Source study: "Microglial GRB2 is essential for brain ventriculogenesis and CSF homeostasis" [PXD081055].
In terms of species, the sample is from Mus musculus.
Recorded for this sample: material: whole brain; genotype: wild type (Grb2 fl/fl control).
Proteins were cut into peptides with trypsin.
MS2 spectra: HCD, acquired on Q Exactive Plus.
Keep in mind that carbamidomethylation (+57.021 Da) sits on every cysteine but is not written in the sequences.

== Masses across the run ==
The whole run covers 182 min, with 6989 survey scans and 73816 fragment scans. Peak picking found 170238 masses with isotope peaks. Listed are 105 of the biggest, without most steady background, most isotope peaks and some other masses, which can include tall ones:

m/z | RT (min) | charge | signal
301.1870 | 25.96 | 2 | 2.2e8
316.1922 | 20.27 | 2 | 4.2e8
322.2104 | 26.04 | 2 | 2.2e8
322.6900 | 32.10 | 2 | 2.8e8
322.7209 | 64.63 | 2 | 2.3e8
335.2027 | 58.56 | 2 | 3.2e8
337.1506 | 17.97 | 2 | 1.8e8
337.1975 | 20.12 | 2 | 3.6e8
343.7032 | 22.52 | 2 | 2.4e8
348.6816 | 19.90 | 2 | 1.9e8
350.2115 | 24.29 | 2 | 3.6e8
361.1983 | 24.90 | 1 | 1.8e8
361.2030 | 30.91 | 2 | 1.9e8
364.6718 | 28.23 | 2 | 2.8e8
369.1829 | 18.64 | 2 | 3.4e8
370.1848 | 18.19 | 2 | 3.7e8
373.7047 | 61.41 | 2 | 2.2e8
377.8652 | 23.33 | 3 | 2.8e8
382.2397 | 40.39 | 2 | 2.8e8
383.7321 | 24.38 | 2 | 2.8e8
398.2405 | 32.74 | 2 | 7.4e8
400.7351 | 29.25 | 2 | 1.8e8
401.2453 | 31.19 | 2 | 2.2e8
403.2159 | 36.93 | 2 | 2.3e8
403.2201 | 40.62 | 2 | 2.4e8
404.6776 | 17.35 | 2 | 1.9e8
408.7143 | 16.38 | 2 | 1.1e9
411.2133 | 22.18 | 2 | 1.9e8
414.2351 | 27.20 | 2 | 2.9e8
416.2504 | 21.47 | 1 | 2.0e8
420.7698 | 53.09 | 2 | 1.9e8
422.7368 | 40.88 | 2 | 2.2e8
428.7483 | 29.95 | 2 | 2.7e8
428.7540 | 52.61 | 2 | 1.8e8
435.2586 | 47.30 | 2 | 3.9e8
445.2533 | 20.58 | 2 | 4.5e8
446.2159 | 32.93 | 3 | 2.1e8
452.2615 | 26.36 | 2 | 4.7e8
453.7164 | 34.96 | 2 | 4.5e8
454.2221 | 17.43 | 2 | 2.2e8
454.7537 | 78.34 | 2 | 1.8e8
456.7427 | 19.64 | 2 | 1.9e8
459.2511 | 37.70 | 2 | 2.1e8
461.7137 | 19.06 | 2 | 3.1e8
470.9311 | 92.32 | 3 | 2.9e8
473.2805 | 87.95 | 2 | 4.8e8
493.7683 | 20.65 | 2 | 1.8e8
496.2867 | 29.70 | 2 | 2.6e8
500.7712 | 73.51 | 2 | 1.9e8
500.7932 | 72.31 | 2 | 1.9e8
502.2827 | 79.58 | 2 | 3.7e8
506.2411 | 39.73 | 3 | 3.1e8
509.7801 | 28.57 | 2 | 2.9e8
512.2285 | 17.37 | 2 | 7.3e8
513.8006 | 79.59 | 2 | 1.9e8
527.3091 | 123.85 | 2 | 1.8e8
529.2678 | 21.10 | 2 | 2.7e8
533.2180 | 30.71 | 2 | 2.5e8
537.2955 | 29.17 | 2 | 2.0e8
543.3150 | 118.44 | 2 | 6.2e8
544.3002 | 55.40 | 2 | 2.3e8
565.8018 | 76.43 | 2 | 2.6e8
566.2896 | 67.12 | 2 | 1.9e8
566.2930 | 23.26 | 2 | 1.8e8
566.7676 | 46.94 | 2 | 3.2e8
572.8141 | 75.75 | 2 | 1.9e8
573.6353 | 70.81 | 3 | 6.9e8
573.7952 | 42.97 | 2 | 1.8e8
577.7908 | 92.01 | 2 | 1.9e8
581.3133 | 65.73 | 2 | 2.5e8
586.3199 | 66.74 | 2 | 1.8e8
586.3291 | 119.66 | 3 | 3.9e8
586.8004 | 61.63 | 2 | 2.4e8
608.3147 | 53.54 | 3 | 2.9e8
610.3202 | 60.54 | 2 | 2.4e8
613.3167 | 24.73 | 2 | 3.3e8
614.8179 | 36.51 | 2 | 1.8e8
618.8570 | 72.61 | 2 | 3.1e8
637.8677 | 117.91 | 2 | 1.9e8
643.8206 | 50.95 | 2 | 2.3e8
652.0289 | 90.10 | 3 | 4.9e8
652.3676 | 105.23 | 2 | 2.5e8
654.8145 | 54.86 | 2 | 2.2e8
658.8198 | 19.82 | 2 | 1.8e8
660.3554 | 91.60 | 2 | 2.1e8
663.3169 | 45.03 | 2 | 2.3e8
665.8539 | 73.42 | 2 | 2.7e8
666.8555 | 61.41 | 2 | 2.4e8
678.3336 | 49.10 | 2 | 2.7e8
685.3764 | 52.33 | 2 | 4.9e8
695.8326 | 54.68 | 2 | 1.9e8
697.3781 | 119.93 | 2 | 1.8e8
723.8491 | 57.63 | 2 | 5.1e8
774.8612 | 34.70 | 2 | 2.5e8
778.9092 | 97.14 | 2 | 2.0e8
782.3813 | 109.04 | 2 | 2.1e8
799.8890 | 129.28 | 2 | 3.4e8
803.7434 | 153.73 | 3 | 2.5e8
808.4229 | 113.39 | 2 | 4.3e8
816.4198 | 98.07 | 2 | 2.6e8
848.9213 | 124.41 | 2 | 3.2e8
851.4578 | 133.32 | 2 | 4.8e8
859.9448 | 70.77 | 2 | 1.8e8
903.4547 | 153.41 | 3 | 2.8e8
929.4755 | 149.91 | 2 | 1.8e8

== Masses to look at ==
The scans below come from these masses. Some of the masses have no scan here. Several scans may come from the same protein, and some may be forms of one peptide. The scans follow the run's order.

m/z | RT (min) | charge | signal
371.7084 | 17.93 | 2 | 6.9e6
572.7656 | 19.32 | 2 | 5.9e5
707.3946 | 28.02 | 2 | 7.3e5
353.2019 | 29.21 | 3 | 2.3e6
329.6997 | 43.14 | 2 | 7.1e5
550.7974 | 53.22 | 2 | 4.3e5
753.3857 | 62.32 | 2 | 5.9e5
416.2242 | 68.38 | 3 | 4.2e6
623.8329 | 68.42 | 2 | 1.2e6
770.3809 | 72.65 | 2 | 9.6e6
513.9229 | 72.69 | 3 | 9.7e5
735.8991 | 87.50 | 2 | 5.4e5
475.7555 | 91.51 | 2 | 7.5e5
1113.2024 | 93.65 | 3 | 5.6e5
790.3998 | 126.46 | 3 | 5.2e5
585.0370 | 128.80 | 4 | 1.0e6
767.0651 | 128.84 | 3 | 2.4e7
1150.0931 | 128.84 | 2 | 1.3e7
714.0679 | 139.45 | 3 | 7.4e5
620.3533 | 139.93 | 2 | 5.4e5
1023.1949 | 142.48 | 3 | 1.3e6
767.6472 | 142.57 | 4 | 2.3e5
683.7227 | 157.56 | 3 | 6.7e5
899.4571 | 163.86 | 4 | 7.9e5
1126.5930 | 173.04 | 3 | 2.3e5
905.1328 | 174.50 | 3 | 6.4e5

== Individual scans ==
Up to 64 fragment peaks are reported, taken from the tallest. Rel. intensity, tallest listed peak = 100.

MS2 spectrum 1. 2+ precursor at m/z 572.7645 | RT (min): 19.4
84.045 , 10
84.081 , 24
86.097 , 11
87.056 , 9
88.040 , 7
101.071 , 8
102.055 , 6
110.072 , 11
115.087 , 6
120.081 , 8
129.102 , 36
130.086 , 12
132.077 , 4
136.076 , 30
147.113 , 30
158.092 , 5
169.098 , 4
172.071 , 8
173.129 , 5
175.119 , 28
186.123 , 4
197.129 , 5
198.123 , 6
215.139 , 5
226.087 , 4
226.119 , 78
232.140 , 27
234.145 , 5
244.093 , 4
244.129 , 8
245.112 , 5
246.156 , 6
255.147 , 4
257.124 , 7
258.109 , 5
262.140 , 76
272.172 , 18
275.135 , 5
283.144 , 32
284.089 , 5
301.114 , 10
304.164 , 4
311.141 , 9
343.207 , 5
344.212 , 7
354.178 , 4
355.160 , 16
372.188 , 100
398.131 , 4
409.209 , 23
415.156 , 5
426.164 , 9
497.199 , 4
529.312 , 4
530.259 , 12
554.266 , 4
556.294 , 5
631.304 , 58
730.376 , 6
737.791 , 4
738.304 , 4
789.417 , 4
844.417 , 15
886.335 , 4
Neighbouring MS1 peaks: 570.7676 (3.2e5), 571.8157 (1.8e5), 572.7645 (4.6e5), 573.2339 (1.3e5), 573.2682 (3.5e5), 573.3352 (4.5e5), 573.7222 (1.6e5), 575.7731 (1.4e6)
Fragment annotation: Imm-E-H2O at 84.045, a1 at 87.056, Imm-E at 102.055, y1-NH3 at 158.092, b2 at 172.071, y1 at 175.119, b3-NH3 at 284.089, b3 at 301.114, y2 at 304.164, b4-NH3 at 398.131, b4 at 415.156, b5-NH3 at 497.199, y5 at 631.304, y6 at 730.376, y7 at 844.417
ID: NGENVPETER
Probability: 99%

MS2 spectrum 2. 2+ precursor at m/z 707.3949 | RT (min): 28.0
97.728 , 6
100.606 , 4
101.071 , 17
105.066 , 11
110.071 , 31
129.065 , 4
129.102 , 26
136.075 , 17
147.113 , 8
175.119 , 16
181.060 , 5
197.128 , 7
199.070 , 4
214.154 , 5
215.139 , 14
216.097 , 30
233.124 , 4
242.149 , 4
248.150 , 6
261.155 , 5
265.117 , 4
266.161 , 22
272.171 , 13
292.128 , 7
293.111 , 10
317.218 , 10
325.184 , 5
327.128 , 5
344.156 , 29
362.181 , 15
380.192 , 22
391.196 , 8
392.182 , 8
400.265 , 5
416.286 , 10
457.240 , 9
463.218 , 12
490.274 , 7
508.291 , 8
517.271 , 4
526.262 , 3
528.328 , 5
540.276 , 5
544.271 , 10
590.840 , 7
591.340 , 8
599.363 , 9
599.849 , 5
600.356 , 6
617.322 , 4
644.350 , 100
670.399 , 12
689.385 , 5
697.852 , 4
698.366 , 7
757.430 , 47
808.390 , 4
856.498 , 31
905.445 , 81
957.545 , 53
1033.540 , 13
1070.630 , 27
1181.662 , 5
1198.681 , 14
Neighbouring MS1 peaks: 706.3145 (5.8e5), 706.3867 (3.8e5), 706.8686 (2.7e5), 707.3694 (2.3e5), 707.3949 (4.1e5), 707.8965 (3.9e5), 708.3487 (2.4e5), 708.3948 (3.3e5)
Fragment annotation: Imm-Q at 101.071, y1 at 175.119, b2-NH3 at 199.070, b2 at 216.097, y2 at 272.171, b3-NH3 at 327.128, b3 at 344.156, y3 at 400.265, b4 at 457.240, y4 at 528.328, b5-H2O at 540.276, y11-H2O++ at 590.840, y11-NH3++ at 591.340, y5 at 599.363, y11++ at 599.849, y11++ iso1 at 600.356, y6 at 670.399, y7 at 757.430, y8 at 856.498, y9 at 957.545, y10 at 1070.630, y11-NH3 at 1181.662, y11 at 1198.681
ID: SQQLTVSAAQKPR
Probability: 99%

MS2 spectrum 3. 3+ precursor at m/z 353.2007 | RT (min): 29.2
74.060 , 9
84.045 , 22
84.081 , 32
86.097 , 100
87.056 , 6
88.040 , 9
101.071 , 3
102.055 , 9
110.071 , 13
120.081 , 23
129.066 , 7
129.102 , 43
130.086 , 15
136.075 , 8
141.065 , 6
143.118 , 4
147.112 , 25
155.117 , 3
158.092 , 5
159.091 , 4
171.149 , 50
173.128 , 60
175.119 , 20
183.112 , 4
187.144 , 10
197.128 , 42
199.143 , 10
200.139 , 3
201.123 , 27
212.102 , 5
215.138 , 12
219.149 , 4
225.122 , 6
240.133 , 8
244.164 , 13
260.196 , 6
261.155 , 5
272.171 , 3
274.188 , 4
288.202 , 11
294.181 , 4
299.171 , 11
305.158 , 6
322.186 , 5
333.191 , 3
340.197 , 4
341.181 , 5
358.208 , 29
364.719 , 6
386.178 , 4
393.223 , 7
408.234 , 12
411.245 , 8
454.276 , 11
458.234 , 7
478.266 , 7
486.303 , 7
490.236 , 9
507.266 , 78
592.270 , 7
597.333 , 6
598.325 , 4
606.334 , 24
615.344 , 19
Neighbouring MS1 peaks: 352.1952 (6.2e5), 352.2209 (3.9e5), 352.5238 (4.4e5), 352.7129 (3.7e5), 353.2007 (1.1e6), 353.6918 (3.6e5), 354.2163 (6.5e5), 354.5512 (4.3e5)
Fragment annotation: y1++ at 74.060, Imm-E-H2O at 84.045, Imm-K-NH3 at 84.081, Imm-L/I at 86.097, Imm-N at 87.056, a1 at 102.055, y1-H2O at 129.102, y1-NH3 at 130.086, y1 at 147.112, a2 at 215.138, b2-H2O at 225.122, y2 at 261.155, y5-H2O++ at 299.171, y3-H2O at 340.197, y3-NH3 at 341.181, y3 at 358.208, y6++ at 364.719, y7++ at 408.234, y4 at 486.303, y5-H2O at 597.333, y5-NH3 at 598.325, y5 at 615.344
ID: ELSIEKPNK
Probability: 99%

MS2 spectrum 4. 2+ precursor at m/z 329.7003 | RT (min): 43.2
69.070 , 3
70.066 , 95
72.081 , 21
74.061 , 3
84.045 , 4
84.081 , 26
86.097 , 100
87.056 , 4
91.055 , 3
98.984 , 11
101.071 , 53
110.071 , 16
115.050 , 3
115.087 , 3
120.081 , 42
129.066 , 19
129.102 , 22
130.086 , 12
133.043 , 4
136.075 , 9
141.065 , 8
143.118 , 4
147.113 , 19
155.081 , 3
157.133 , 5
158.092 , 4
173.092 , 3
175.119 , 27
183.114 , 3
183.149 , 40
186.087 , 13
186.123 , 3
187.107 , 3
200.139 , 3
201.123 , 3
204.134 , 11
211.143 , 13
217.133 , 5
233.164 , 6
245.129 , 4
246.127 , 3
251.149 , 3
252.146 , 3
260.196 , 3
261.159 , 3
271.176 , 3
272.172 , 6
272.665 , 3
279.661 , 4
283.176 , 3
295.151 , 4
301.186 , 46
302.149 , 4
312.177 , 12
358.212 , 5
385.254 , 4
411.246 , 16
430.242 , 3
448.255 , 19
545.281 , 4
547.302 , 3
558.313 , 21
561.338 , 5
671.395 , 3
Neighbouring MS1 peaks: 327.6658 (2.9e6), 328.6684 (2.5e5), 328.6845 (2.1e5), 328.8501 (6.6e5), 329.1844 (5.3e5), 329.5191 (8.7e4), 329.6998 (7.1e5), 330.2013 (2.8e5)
Fragment annotation: Imm-P at 70.066, Imm-T at 74.061, Imm-K-NH3 at 84.081, y1-H2O at 129.102, y1-NH3 at 130.086, y1 at 147.113, b2-NH3 at 183.114, y2-H2O at 186.123, y2-NH3 at 187.107, b2 at 200.139, y2 at 204.134, b3-H2O at 283.176, b3 at 301.186
ID: KATGPGK
Probability: 90%

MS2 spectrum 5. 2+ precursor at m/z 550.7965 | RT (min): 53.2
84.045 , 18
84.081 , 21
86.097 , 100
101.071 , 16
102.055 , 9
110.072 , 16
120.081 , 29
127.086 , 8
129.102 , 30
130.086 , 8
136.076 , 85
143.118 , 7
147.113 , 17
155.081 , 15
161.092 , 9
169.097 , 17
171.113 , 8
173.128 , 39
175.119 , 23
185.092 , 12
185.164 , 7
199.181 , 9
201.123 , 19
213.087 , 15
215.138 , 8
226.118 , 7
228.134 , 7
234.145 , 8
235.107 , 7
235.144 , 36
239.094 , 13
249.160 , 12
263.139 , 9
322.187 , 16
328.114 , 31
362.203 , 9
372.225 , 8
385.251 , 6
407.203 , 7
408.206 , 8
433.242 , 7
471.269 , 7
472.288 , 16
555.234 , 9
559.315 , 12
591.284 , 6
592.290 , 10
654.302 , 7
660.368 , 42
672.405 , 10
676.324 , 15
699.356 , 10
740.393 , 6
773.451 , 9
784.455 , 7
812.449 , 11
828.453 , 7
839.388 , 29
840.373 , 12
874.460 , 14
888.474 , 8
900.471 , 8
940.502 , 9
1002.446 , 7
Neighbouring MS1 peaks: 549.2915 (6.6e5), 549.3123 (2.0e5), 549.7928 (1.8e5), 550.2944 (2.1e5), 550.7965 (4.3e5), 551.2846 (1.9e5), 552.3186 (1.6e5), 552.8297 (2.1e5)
Fragment annotation: Imm-Q-NH3 at 84.045, Imm-L/I at 86.097, Imm-Q at 101.071, y2 at 161.092, a2 at 173.128, b2 at 201.123, b4 at 471.269, b6 at 699.356, a7 at 784.455, b7 at 812.449, y8 at 900.471, b8 at 940.502
ID: SINRPMLQAA
Probability: 60%

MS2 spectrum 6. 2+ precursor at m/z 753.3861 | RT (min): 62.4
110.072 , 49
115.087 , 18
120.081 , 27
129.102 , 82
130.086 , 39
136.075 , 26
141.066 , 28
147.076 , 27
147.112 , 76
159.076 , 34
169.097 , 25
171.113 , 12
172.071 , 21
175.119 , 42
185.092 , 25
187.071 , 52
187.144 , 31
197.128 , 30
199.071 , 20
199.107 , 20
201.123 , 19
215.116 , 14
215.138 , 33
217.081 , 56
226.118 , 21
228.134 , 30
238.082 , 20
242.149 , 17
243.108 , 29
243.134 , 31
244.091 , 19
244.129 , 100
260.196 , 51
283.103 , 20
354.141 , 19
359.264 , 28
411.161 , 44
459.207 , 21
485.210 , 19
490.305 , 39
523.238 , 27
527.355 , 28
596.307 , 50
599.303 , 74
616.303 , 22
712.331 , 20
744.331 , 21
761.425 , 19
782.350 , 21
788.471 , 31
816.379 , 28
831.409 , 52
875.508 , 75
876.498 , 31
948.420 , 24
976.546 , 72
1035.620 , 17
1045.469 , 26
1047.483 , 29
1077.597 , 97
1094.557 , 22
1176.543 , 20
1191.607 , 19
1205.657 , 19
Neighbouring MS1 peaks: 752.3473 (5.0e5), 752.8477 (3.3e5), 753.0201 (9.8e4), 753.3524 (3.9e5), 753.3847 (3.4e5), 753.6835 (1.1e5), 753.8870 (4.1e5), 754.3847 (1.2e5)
Fragment annotation: y1-H2O at 129.102, y1-NH3 at 130.086, y1 at 147.112, a2 at 159.076, int(GGG) at 172.071, b2 at 187.071, int(GGGA) at 243.108, b3 at 244.091, y2 at 260.196, b4-H2O at 283.103, y3 at 359.264, b6-H2O at 411.161, y4 at 490.305, y7 at 788.471, y8 at 875.508, y9 at 976.546, y10 at 1077.597, y12 at 1205.657
ID: GEGGGATTSAQVMVIK
Probability: 99%

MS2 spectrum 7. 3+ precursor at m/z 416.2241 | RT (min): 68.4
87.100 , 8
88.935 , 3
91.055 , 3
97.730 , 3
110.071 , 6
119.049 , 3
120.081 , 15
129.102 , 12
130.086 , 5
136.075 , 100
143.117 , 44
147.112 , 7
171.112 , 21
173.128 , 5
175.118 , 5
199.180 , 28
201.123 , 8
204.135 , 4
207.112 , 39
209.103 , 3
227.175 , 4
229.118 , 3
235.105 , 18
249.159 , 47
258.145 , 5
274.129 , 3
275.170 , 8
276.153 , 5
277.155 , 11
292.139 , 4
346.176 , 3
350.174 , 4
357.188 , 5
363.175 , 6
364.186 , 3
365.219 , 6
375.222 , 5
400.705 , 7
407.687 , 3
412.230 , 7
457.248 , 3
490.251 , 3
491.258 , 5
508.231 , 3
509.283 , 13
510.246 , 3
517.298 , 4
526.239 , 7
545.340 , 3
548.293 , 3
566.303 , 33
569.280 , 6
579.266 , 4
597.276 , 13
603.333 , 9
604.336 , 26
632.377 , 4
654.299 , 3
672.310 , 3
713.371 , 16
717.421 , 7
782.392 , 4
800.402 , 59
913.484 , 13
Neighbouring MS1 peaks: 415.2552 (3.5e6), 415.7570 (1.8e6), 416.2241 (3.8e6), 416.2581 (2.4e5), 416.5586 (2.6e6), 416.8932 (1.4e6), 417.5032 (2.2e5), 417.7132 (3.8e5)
Fragment annotation: Imm-H at 110.071, Imm-F at 120.081, y1-H2O at 129.102, y1-NH3 at 130.086, Imm-Y at 136.075, a2 at 143.117, y1 at 147.112, b2 at 171.112, int(IS-CO) at 173.128, int(IS) at 201.123, y2 at 204.135, int(AY-CO) at 207.112, int(HA) at 209.103, int(AY) at 235.105, int(YI-CO) at 249.159, y3-NH3 at 258.145, y3 at 275.170, int(YI) at 277.155, int(GPH) at 292.139, int(YIS-H2O) at 346.176, y7++ at 357.188, int(GPHA) at 363.175, int(YIS) at 364.186, y8++ at 400.705, y4 at 412.230, y9++ at 457.248, y5 at 509.283, y6 at 566.303, y7 at 713.371, y8-H2O at 782.392, y8 at 800.402, y9 at 913.484
ID: VAYISFGPHAGK
Probability: 99%

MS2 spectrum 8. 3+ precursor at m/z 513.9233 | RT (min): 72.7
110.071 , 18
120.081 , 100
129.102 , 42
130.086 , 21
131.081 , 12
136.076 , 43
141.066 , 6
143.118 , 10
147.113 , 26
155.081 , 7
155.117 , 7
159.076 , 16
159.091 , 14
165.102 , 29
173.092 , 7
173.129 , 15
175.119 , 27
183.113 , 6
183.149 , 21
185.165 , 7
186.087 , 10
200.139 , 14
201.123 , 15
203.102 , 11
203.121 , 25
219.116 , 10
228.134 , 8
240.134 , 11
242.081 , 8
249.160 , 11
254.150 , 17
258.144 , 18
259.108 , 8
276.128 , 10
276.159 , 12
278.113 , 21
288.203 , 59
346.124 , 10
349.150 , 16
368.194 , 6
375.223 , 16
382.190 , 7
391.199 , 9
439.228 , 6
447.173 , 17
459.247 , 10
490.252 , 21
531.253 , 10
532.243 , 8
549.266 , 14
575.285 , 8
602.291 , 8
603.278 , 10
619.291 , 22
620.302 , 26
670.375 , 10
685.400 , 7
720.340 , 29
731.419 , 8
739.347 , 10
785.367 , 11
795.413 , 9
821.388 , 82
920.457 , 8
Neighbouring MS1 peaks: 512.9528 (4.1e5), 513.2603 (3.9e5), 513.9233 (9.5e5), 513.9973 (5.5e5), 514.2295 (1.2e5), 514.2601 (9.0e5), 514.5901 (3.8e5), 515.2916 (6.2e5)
Fragment annotation: y1-H2O at 129.102, y1-NH3 at 130.086, a2 at 131.081, Imm-Y at 136.076, b2-H2O at 141.066, y1 at 147.113, b2 at 159.076, b3-H2O at 254.150, y2-H2O at 258.144, int(TED) at 346.124, int(YNA) at 349.150, y3 at 375.223, int(LYN) at 391.199, int(TTED) at 447.173, y4 at 490.252, b5-H2O at 531.253, b5-NH3 at 532.243, b5 at 549.266, b6-H2O at 602.291, b6-NH3 at 603.278, y5 at 619.291, b6 at 620.302, y6 at 720.340, y7 at 821.388, y8 at 920.457
ID: ASLYNAVTTEDVEK
Probability: 99%

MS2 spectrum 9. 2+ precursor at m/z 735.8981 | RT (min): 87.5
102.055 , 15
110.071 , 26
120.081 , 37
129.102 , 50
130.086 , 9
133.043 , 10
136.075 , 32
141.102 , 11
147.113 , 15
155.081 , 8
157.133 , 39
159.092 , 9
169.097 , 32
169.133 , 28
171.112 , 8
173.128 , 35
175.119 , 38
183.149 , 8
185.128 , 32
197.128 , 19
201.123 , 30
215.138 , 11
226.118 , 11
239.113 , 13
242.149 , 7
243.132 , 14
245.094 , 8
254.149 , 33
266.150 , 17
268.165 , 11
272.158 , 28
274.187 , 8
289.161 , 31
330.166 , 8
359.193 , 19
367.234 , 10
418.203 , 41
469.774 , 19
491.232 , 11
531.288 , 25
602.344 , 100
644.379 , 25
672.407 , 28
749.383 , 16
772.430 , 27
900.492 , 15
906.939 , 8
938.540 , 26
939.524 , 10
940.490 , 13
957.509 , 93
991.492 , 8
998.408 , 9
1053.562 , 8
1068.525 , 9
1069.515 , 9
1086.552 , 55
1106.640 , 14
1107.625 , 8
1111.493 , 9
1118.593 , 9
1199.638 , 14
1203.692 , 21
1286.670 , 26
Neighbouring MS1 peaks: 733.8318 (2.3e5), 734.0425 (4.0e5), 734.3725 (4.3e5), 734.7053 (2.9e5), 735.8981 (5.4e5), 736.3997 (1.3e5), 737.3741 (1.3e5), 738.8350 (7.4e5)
Fragment annotation: Imm-E at 102.055, a2 at 157.133, int(LS-CO) at 173.128, y1 at 175.119, b2 at 185.128, int(LS) at 201.123, int(LE-CO) at 215.138, int(QL) at 242.149, int(LE) at 243.132, b3-H2O at 254.149, b3 at 272.158, y2 at 289.161, int(SLE) at 330.166, b4-H2O at 367.234, y3 at 418.203, y4 at 531.288, y6 at 772.430, y7 at 900.492, y8-NH3 at 940.490, y8 at 957.509, y9 at 1086.552, y10 at 1199.638, y11 at 1286.670
ID: ALSLEGQQLIENR
Probability: 99%

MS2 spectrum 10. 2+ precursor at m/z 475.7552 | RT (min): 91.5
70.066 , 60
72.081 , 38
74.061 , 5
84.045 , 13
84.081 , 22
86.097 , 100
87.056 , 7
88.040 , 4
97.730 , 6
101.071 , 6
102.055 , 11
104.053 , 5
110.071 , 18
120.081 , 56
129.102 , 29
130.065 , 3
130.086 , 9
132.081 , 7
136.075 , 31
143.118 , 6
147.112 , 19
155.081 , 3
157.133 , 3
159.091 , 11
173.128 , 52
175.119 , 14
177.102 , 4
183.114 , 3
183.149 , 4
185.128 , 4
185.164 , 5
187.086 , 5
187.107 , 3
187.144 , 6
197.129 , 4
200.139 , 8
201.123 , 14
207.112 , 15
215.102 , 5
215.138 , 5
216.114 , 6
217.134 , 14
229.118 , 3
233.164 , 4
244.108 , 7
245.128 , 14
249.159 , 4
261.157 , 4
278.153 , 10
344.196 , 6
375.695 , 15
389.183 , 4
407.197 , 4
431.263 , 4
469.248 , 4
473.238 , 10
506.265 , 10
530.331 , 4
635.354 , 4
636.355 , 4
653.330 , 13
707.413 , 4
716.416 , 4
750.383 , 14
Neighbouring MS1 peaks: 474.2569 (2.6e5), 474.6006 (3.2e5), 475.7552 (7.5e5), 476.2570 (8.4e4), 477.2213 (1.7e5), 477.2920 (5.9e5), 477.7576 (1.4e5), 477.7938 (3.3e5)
Fragment annotation: Imm-P at 70.066, Imm-V at 72.081, Imm-E-H2O at 84.045, Imm-K-NH3 at 84.081, Imm-L/I at 86.097, Imm-E at 102.055, Imm-M at 104.053, Imm-F at 120.081, y1-H2O at 129.102, y1-NH3 at 130.086, y1 at 147.112, a2 at 173.128, b2-H2O at 183.114, b2 at 201.123, int(PF-CO) at 217.134, int(VE) at 229.118, int(PF) at 245.128, y2 at 278.153, int(PFV) at 344.196, y6++ at 375.695, y3-H2O at 389.183, y3 at 407.197, int(PFVE) at 473.238, y4 at 506.265, y5 at 653.330, y6 at 750.383
ID: SIPFVEMK
Probability: 99%

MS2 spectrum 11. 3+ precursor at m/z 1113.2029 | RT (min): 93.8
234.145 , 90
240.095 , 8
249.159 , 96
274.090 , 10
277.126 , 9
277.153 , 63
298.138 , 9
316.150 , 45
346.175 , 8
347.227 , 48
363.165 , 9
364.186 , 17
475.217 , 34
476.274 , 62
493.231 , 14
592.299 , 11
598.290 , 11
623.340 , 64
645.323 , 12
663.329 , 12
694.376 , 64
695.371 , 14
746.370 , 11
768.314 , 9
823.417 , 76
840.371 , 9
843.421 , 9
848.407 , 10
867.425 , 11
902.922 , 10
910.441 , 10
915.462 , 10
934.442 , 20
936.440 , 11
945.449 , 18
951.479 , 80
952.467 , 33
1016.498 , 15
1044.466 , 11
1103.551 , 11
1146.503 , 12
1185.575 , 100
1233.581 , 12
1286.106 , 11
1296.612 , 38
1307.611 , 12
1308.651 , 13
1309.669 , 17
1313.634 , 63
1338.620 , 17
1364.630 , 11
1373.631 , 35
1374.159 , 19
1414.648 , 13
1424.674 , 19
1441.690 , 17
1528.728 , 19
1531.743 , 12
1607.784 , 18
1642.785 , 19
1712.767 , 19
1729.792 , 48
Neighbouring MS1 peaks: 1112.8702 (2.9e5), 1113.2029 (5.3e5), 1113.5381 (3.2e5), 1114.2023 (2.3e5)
Fragment annotation: none
ID: no confident match

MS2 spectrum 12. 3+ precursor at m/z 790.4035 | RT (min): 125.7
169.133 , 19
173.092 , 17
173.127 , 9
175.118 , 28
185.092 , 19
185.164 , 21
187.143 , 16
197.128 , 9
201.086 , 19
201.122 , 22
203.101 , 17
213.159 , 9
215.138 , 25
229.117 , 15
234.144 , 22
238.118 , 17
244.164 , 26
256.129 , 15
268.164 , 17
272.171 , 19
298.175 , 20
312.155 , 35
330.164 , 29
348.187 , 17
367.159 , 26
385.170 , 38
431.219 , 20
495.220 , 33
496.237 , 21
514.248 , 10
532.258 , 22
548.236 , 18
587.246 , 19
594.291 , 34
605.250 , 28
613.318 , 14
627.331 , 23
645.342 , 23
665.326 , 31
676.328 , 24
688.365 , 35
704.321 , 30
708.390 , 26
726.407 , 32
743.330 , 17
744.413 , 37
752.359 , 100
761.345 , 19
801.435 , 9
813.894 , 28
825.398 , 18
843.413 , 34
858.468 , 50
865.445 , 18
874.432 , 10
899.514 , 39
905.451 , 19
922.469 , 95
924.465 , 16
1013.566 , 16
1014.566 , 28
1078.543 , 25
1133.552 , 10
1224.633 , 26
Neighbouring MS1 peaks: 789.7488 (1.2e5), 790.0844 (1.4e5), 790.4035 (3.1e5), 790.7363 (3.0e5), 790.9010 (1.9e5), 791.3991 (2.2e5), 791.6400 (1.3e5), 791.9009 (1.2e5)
Fragment annotation: b2-H2O at 185.092, b2 at 203.101, y2 at 234.144, int(PGT-H2O) at 238.118, int(PGT) at 256.129, b3-H2O at 298.175, int(LTD-H2O) at 312.155, int(LTD) at 330.164, y3 at 348.187, int(PGTE) at 385.170, y4 at 495.220, b5-H2O at 514.248, b5 at 532.258, int(PGTEY) at 548.236, y5 at 594.291, int(PGTEYG) at 605.250, b6-H2O at 627.331, b6 at 645.342, y6 at 665.326, y7-CH4SO at 688.365, b7-H2O at 726.407, b7 at 744.413, y7 at 752.359, y9-CH4SO at 858.468, y8 at 865.445, y9-NH3 at 905.451, y9 at 922.469, y11 at 1078.543
ID: TTLTDLVPGTEYGVGISAVM(ox)NSK
Probability: 99%

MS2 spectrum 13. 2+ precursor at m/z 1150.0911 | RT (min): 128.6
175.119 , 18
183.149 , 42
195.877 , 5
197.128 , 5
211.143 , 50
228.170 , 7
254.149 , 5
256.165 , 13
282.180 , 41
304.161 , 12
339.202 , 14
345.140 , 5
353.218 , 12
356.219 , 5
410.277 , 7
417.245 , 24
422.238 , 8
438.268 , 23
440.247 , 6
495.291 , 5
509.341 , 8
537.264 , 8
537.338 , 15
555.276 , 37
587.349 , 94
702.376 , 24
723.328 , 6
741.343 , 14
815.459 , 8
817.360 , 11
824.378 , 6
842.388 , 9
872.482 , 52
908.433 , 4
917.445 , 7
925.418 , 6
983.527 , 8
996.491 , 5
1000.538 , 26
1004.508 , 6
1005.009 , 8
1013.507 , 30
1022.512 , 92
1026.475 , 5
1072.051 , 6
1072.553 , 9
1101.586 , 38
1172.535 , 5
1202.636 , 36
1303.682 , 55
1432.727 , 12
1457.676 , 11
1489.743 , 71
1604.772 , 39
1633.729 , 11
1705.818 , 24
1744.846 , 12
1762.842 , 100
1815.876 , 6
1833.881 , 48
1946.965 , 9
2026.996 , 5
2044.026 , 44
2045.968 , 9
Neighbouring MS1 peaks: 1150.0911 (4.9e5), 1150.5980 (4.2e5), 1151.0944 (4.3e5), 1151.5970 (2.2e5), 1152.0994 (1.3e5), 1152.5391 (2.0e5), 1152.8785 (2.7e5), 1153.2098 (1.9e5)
Fragment annotation: y1 at 175.119, int(PL-CO) at 183.149, int(VP) at 197.128, int(PL) at 211.143, a3 at 228.170, b3 at 256.165, int(PLA) at 282.180, y2 at 304.161, int(PLAG) at 339.202, int(AGTD) at 345.140, b4 at 353.218, int(LLE) at 356.219, y3 at 417.245, int(PLAGT) at 440.247, a6 at 509.341, b6 at 537.338, int(PLAGTD) at 555.276, y5 at 587.349, y6 at 702.376, y7 at 815.459, y8 at 872.482, y18-H2O++ at 908.433, y18++ at 917.445, b11 at 996.491, y9 at 1000.538, y20-H2O++ at 1013.507, y20++ at 1022.512, y21++ at 1072.051, y21++ iso1 at 1072.553, y10 at 1101.586, y11 at 1202.636, y12 at 1303.682, y13 at 1432.727, y14 at 1489.743, y15 at 1604.772, y16 at 1705.818, y17-H2O at 1744.846, y17 at 1762.842, y18-H2O at 1815.876, y18 at 1833.881, y19 at 1946.965, y20-NH3 at 2026.996, y20 at 2044.026
ID: GVVPLAGTDGETTTQGLDGLLER
Probability: 99%

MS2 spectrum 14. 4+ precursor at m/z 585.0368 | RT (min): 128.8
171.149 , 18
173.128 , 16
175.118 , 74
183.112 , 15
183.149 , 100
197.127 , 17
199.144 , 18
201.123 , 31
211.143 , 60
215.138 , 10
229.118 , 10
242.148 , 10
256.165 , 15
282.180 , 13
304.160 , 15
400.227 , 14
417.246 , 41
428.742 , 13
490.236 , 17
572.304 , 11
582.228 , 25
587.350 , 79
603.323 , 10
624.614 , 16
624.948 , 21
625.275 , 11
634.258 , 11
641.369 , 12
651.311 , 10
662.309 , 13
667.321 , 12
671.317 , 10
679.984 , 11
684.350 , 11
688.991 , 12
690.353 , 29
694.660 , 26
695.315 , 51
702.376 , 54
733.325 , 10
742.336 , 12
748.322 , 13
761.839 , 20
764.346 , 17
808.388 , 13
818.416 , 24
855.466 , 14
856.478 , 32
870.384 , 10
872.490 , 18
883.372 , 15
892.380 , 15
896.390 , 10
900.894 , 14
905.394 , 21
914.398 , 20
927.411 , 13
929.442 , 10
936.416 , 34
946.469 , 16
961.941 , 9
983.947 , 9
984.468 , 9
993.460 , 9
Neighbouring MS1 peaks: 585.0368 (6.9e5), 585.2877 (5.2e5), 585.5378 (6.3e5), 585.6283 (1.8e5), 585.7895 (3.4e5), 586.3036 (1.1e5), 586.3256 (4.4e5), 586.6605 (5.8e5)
Fragment annotation: y1 at 175.118, int(LAG) at 242.148, b3 at 256.165, int(PLA) at 282.180, y2 at 304.160, y3 at 417.246, y5 at 587.350, y6 at 702.376, y14++ at 764.346, y17-NH3++ at 892.380, y17++ at 900.894, y18-H2O++ at 927.411, y18++ at 936.416, y19-H2O++ at 983.947
ID: GVVPLAGTDGETTTQGLDGLLER plus a calcium ion in place of two protons (+37.947 Da), site not determined
Probability: 40%

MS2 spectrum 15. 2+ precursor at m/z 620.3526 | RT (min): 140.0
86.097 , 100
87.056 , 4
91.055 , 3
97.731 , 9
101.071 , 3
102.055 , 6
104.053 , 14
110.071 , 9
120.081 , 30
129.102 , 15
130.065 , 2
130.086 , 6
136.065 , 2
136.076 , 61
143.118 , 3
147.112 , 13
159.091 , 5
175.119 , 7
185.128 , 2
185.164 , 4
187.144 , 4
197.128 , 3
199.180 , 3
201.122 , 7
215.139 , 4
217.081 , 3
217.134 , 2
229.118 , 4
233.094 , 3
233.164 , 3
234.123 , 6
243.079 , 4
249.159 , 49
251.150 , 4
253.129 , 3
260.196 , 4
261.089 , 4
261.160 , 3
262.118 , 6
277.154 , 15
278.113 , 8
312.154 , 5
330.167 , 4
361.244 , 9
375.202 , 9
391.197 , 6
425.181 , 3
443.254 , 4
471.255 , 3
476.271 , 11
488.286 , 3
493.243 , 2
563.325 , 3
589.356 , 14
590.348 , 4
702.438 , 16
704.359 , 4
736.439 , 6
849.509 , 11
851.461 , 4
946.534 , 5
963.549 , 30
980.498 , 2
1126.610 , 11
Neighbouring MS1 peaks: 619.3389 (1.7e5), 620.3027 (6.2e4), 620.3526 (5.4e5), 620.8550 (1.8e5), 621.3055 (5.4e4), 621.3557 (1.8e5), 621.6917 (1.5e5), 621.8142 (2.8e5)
Fragment annotation: Imm-L/I at 86.097, Imm-N at 87.056, Imm-F at 120.081, y1-H2O at 129.102, y1-NH3 at 130.086, Imm-Y at 136.076, y1 at 147.112, int(TL-CO) at 187.144, int(TL-H2O) at 197.128, int(LD-CO) at 201.122, int(TL) at 215.139, int(DT) at 217.081, int(LD) at 229.118, int(FL-CO) at 233.164, int(NF-CO) at 234.123, a2 at 249.159, y2 at 260.196, int(FL) at 261.160, int(NF) at 262.118, b2 at 277.154, int(YN) at 278.113, int(LDT-H2O) at 312.154, int(LDT) at 330.167, y3 at 361.244, int(NFL) at 375.202, b3 at 391.197, int(YNF) at 425.181, y4 at 476.271, int(NFLL) at 488.286, y5 at 589.356, y6 at 702.438, y7 at 849.509, y8 at 963.549, b8 at 980.498, y9 at 1126.610
ID: IYNFLLDTLK
Probability: 99%

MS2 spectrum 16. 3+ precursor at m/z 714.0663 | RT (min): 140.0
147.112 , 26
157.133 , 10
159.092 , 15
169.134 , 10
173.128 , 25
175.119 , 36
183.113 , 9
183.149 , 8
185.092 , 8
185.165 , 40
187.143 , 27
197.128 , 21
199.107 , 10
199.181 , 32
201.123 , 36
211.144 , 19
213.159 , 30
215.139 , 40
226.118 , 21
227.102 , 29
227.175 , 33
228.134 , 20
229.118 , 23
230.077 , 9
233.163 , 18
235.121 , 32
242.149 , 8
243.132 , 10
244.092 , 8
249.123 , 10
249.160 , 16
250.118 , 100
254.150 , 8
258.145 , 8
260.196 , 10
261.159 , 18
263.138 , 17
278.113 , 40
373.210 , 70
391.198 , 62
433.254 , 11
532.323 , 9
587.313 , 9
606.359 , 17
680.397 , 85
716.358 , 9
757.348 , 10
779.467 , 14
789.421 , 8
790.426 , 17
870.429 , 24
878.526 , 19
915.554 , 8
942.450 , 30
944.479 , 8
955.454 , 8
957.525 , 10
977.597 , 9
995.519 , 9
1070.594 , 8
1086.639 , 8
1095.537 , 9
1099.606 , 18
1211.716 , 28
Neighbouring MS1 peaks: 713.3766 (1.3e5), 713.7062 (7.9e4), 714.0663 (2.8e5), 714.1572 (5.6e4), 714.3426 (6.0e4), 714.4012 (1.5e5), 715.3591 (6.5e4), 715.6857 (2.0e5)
Fragment annotation: y1 at 147.112, a2 at 250.118, y2-H2O at 258.145, b2 at 278.113, y3 at 373.210, b3 at 391.198, int(PHVV) at 433.254, int(PHVVV) at 532.323, y11++ at 606.359, y6 at 680.397, y7 at 779.467, y8 at 878.526, y9 at 977.597, parent++ at 1070.594, y11 at 1211.716
ID: NYLLVYYPHVVVPPLPEK
Probability: 99%

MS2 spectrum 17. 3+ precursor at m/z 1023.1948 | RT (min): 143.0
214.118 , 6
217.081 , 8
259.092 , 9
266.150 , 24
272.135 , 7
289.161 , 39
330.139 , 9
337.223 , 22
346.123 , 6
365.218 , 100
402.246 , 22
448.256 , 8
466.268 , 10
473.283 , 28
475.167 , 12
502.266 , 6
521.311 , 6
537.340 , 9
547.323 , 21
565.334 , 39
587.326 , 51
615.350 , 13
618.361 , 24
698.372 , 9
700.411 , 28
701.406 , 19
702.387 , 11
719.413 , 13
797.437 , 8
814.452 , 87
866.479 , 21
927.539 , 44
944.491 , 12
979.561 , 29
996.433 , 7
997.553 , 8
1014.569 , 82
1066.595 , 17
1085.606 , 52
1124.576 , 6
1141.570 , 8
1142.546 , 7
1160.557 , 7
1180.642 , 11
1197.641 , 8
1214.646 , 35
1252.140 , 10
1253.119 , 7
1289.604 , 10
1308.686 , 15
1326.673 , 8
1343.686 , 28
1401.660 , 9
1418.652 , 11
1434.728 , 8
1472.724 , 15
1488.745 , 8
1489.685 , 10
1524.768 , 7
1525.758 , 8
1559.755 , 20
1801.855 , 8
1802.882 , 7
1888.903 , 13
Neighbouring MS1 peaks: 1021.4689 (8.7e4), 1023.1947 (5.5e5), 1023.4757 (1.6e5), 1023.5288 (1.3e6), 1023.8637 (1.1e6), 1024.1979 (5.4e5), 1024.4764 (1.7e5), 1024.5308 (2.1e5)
Fragment annotation: int(SE) at 217.081, int(EE) at 259.092, int(PPA) at 266.150, y2-NH3 at 272.135, y2 at 289.161, int(SGGQ) at 330.139, int(SEE) at 346.123, int(VPPA) at 365.218, y3 at 402.246, b5-H2O at 448.256, b5 at 466.268, y4 at 473.283, int(SEEE) at 475.167, int(PGVTF) at 502.266, int(PAVPGV) at 521.311, a6 at 537.340, b6-H2O at 547.323, b6 at 565.334, y5 at 587.326, int(PGVTFL) at 615.350, y6 at 700.411, b8-H2O at 701.406, b8 at 719.413, y7-NH3 at 797.437, y7 at 814.452, y8 at 927.539, y9-NH3 at 997.553, y9 at 1014.569, b11 at 1066.595, y10 at 1085.606, y11 at 1214.646, y24++ at 1252.140, y12-NH3 at 1326.673, y12 at 1343.686, y13 at 1472.724, y14 at 1559.755, y17 at 1801.855, y18 at 1888.903
ID: TVPPAVPGVTFLSGGQSEEEASLNLNAINR
Probability: 99%

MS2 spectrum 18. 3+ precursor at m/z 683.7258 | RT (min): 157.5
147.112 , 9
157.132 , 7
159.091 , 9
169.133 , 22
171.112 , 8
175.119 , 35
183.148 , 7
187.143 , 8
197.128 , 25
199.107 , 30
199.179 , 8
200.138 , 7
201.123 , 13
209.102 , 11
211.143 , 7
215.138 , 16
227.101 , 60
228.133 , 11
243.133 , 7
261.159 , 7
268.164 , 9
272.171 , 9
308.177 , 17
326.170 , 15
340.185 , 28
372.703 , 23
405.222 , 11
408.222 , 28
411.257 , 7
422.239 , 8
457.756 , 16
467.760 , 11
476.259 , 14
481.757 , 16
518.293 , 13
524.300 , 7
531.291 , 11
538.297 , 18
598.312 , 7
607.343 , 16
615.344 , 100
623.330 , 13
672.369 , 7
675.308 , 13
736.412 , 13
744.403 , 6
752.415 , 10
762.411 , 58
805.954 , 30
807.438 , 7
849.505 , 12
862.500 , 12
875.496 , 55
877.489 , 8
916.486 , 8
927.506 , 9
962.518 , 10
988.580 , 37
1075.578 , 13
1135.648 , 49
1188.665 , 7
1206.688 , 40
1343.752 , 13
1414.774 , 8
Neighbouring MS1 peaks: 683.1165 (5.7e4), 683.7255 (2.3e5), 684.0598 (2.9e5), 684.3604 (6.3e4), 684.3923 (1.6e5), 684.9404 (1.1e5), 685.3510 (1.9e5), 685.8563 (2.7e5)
Fragment annotation: a2 at 169.133, int(VA) at 171.112, y1 at 175.119, int(LP-CO) at 183.148, int(TI-CO) at 187.143, b2 at 197.128, int(PT) at 199.107, int(AH) at 209.102, int(LP) at 211.143, int(TI) at 215.138, int(PE) at 227.101, int(EL) at 243.133, int(FL) at 261.159, int(PVA) at 268.164, y5++ at 308.177, b3 at 326.170, int(PEL) at 340.185, y6-H2O++ at 372.703, int(PVAH) at 405.222, b8++ at 422.239, b9++ at 457.756, int(PVAHA) at 476.259, y4 at 518.293, b10++ at 531.291, y5-NH3 at 598.312, int(PELPVA) at 607.343, y5 at 615.344, int(PVAHAF) at 623.330, y11++ at 672.369, y6-H2O at 744.403, y6 at 762.411, y14++ at 805.954, y15++ at 862.500, y7 at 875.496, y8 at 988.580, y9 at 1135.648, y10-H2O at 1188.665, y10 at 1206.688, y11 at 1343.752, y12 at 1414.774
ID: VPELPVAHAFLLFPTIER
Probability: 99%

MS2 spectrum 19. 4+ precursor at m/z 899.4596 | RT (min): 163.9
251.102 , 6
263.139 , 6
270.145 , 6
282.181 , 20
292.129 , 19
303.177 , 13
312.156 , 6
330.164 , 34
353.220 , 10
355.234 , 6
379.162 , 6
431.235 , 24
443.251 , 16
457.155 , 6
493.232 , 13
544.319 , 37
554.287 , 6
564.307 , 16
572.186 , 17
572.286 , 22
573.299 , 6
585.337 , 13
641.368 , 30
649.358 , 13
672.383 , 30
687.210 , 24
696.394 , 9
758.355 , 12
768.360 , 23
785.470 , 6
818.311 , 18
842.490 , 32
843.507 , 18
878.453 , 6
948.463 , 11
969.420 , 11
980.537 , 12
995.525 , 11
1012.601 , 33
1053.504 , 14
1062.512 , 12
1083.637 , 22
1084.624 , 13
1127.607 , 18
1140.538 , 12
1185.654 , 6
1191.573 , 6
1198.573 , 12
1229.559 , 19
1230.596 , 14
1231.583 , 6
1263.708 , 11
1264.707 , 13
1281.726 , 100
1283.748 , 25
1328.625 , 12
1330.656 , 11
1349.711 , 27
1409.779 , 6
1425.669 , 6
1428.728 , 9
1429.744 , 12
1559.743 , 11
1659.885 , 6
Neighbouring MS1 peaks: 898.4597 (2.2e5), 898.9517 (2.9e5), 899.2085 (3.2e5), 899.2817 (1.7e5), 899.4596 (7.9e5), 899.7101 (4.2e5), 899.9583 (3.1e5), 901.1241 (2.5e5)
Fragment annotation: int(SY) at 251.102, int(YV) at 263.139, int(PTA) at 270.145, int(YQ) at 292.129, y2 at 303.177, b3-H2O at 312.156, b3 at 330.164, int(LQL) at 355.234, int(SYQ) at 379.162, y3 at 431.235, b4 at 443.251, int(VTEY) at 493.232, y4 at 544.319, b5-H2O at 554.287, b5 at 572.286, y12++ at 641.368, y5 at 672.383, y13-H2O++ at 696.394, y6 at 785.470, y7 at 842.490, y9 at 1012.601, y10 at 1083.637, b11 at 1229.559, y12-H2O at 1263.708, y12-NH3 at 1264.707, y12 at 1281.726, b12 at 1328.625, y13 at 1409.779, y15 at 1659.885
ID: SIELEWDGPMAVTEYVISYQPTALGGLQLQQR isolated at M+2
Probability: 99%

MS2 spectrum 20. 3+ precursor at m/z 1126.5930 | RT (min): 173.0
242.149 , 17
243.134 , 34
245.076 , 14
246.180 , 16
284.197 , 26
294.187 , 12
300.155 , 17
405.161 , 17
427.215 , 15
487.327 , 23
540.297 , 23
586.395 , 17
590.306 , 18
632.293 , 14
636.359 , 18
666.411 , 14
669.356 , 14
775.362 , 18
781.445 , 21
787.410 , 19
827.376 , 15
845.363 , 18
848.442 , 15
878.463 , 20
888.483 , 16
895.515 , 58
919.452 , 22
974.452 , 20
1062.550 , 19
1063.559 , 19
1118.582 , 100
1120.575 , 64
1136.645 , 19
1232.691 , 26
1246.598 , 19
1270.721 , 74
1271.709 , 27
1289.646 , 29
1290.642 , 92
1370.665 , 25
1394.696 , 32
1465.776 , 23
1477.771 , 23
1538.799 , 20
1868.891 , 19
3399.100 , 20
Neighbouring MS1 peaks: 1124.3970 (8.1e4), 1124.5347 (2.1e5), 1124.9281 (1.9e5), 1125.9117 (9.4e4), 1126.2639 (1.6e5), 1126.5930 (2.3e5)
Fragment annotation: b2 at 243.134, y2 at 246.180, int(LAN(deam)) at 300.155, int(PFC) at 405.161, y4 at 487.327, y5 at 586.395, b8 at 895.515, y10 at 1118.582, y20++ at 1120.575, b10 at 1136.645, y13 at 1465.776
ID: LELPLTDILQPFCLAN(deam)AAYLGSQEMVQIVK isolated at M+2
Probability: 90%

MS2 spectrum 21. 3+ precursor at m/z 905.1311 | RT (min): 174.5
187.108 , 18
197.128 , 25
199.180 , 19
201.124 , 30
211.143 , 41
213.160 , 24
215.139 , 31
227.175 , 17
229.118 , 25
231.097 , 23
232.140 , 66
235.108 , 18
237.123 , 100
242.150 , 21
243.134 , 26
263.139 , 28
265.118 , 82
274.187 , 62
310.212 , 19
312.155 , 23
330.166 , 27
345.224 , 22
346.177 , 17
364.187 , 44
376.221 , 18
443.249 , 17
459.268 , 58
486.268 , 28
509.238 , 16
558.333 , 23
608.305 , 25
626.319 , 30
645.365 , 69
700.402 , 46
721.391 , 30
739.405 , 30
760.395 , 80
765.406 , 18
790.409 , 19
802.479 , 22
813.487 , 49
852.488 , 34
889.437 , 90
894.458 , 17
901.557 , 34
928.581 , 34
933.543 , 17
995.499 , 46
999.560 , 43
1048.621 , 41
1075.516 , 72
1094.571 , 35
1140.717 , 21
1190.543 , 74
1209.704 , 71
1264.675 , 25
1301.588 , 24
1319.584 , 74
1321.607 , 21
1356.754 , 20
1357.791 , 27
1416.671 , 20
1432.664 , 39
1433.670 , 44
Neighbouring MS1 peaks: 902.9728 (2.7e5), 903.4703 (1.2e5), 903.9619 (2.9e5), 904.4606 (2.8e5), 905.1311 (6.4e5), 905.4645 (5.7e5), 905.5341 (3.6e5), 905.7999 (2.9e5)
Fragment annotation: int(SV) at 187.108, int(LI-CO) at 199.180, int(VT) at 201.124, int(VL) at 213.160, int(LE-CO) at 215.139, int(LI) at 227.175, int(EV) at 229.118, int(TE) at 231.097, y2 at 232.140, a2 at 237.123, int(LE) at 243.134, int(YV) at 263.139, b2 at 265.118, int(VTE-H2O) at 312.155, int(VTE) at 330.166, y3 at 345.224, b3-H2O at 346.177, b3 at 364.187, int(YVL) at 376.221, int(IVTE) at 443.249, y4 at 459.268, b4-H2O at 509.238, y5 at 558.333, b5-H2O at 608.305, b5 at 626.319, y6 at 645.365, b6-H2O at 721.391, b6 at 739.405, y7 at 760.395, b7 at 852.488, y8 at 889.437, b8-H2O at 933.543, y9 at 1075.516, y10 at 1190.543, y11 at 1319.584, y12 at 1432.664, y12 iso1 at 1433.670
ID: TYVYVLIVTEVLEDWEDSVNIGR isolated at M+1
Probability: 99%

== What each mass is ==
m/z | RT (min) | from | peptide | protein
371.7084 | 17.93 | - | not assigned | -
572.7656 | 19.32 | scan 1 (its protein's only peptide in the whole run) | NGENVPETER | Kif5a (rests on one peptide)
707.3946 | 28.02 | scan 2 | SQQLTVSAAQKPR | Syngap1
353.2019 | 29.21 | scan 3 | ELSIEKPNK | Map4
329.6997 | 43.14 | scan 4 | KATGPGK | Rpl14
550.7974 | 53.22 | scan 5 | SINRPMLQAA (uncertain) | Ephx2, if the peptide is right
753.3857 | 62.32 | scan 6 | GEGGGATTSAQVMVIK | Mecp2
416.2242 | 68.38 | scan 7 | VAYISFGPHAGK | Rpl14
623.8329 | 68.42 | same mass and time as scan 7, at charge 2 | VAYISFGPHAGK | Rpl14
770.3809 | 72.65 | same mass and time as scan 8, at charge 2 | ASLYNAVTTEDVEK | Psat1
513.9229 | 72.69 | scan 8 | ASLYNAVTTEDVEK | Psat1
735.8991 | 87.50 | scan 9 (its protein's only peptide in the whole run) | ALSLEGQQLIENR | Mcf2l (rests on one peptide)
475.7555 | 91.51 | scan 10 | SIPFVEMK | Tnr
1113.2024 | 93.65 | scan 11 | not assigned | -
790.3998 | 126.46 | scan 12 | TTLTDLVPGTEYGVGISAVM(ox)NSK | Tnr
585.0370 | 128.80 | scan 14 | GVVPLAGTDGETTTQGLDGLLER and a calcium ion in place of two protons (+37.947 Da), position not fixed by the fragments (only a guess) | Aldoc, if the peptide is right
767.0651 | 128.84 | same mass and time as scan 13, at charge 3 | GVVPLAGTDGETTTQGLDGLLER | Aldoc
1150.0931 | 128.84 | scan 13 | GVVPLAGTDGETTTQGLDGLLER | Aldoc
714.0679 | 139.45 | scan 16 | NYLLVYYPHVVVPPLPEK | Snx4
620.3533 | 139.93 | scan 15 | IYNFLLDTLK | Ephx2
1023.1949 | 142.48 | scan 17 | TVPPAVPGVTFLSGGQSEEEASLNLNAINR | Aldoc
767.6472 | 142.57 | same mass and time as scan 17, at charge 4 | TVPPAVPGVTFLSGGQSEEEASLNLNAINR | Aldoc
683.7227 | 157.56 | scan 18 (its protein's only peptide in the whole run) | VPELPVAHAFLLFPTIER | Ldah (rests on one peptide)
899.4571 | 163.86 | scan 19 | SIELEWDGPMAVTEYVISYQPTALGGLQLQQR isolated at M+2 | Tnr
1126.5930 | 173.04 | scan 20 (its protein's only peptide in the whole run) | LELPLTDILQPFCLAN(deam)AAYLGSQEMVQIVK isolated at M+2 | Ldah (rests on one peptide)
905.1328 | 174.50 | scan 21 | TYVYVLIVTEVLEDWEDSVNIGR isolated at M+1 | Small ribosomal subunit protein eS10 (A0A3B2W864)

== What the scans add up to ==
- Scans 4 and 7: 2 peptides of Large ribosomal subunit protein eL14 (Rpl14, Q9CR57). These scans cover residues 12-23 and 167-173 of its 217 residues.
- Scans 10, 12 and 19: 3 peptides of Tenascin-R (Tnr, Q8BYI9). These scans cover residues 341-372, 651-673 and 1332-1339 of its 1358 residues.
- Scans 13 and 17: 2 peptides of Fructose-bisphosphate aldolase C (Aldoc, P05063). These scans cover residues 112-134 and 260-289 of its 363 residues. Scan 14 may belong here too.
- Scans 18 and 20: 2 peptides of Lipid droplet-associated hydrolase (Ldah, A0AAR0Q0P9). These scans cover residues 153-170 and 222-251 of its 326 residues.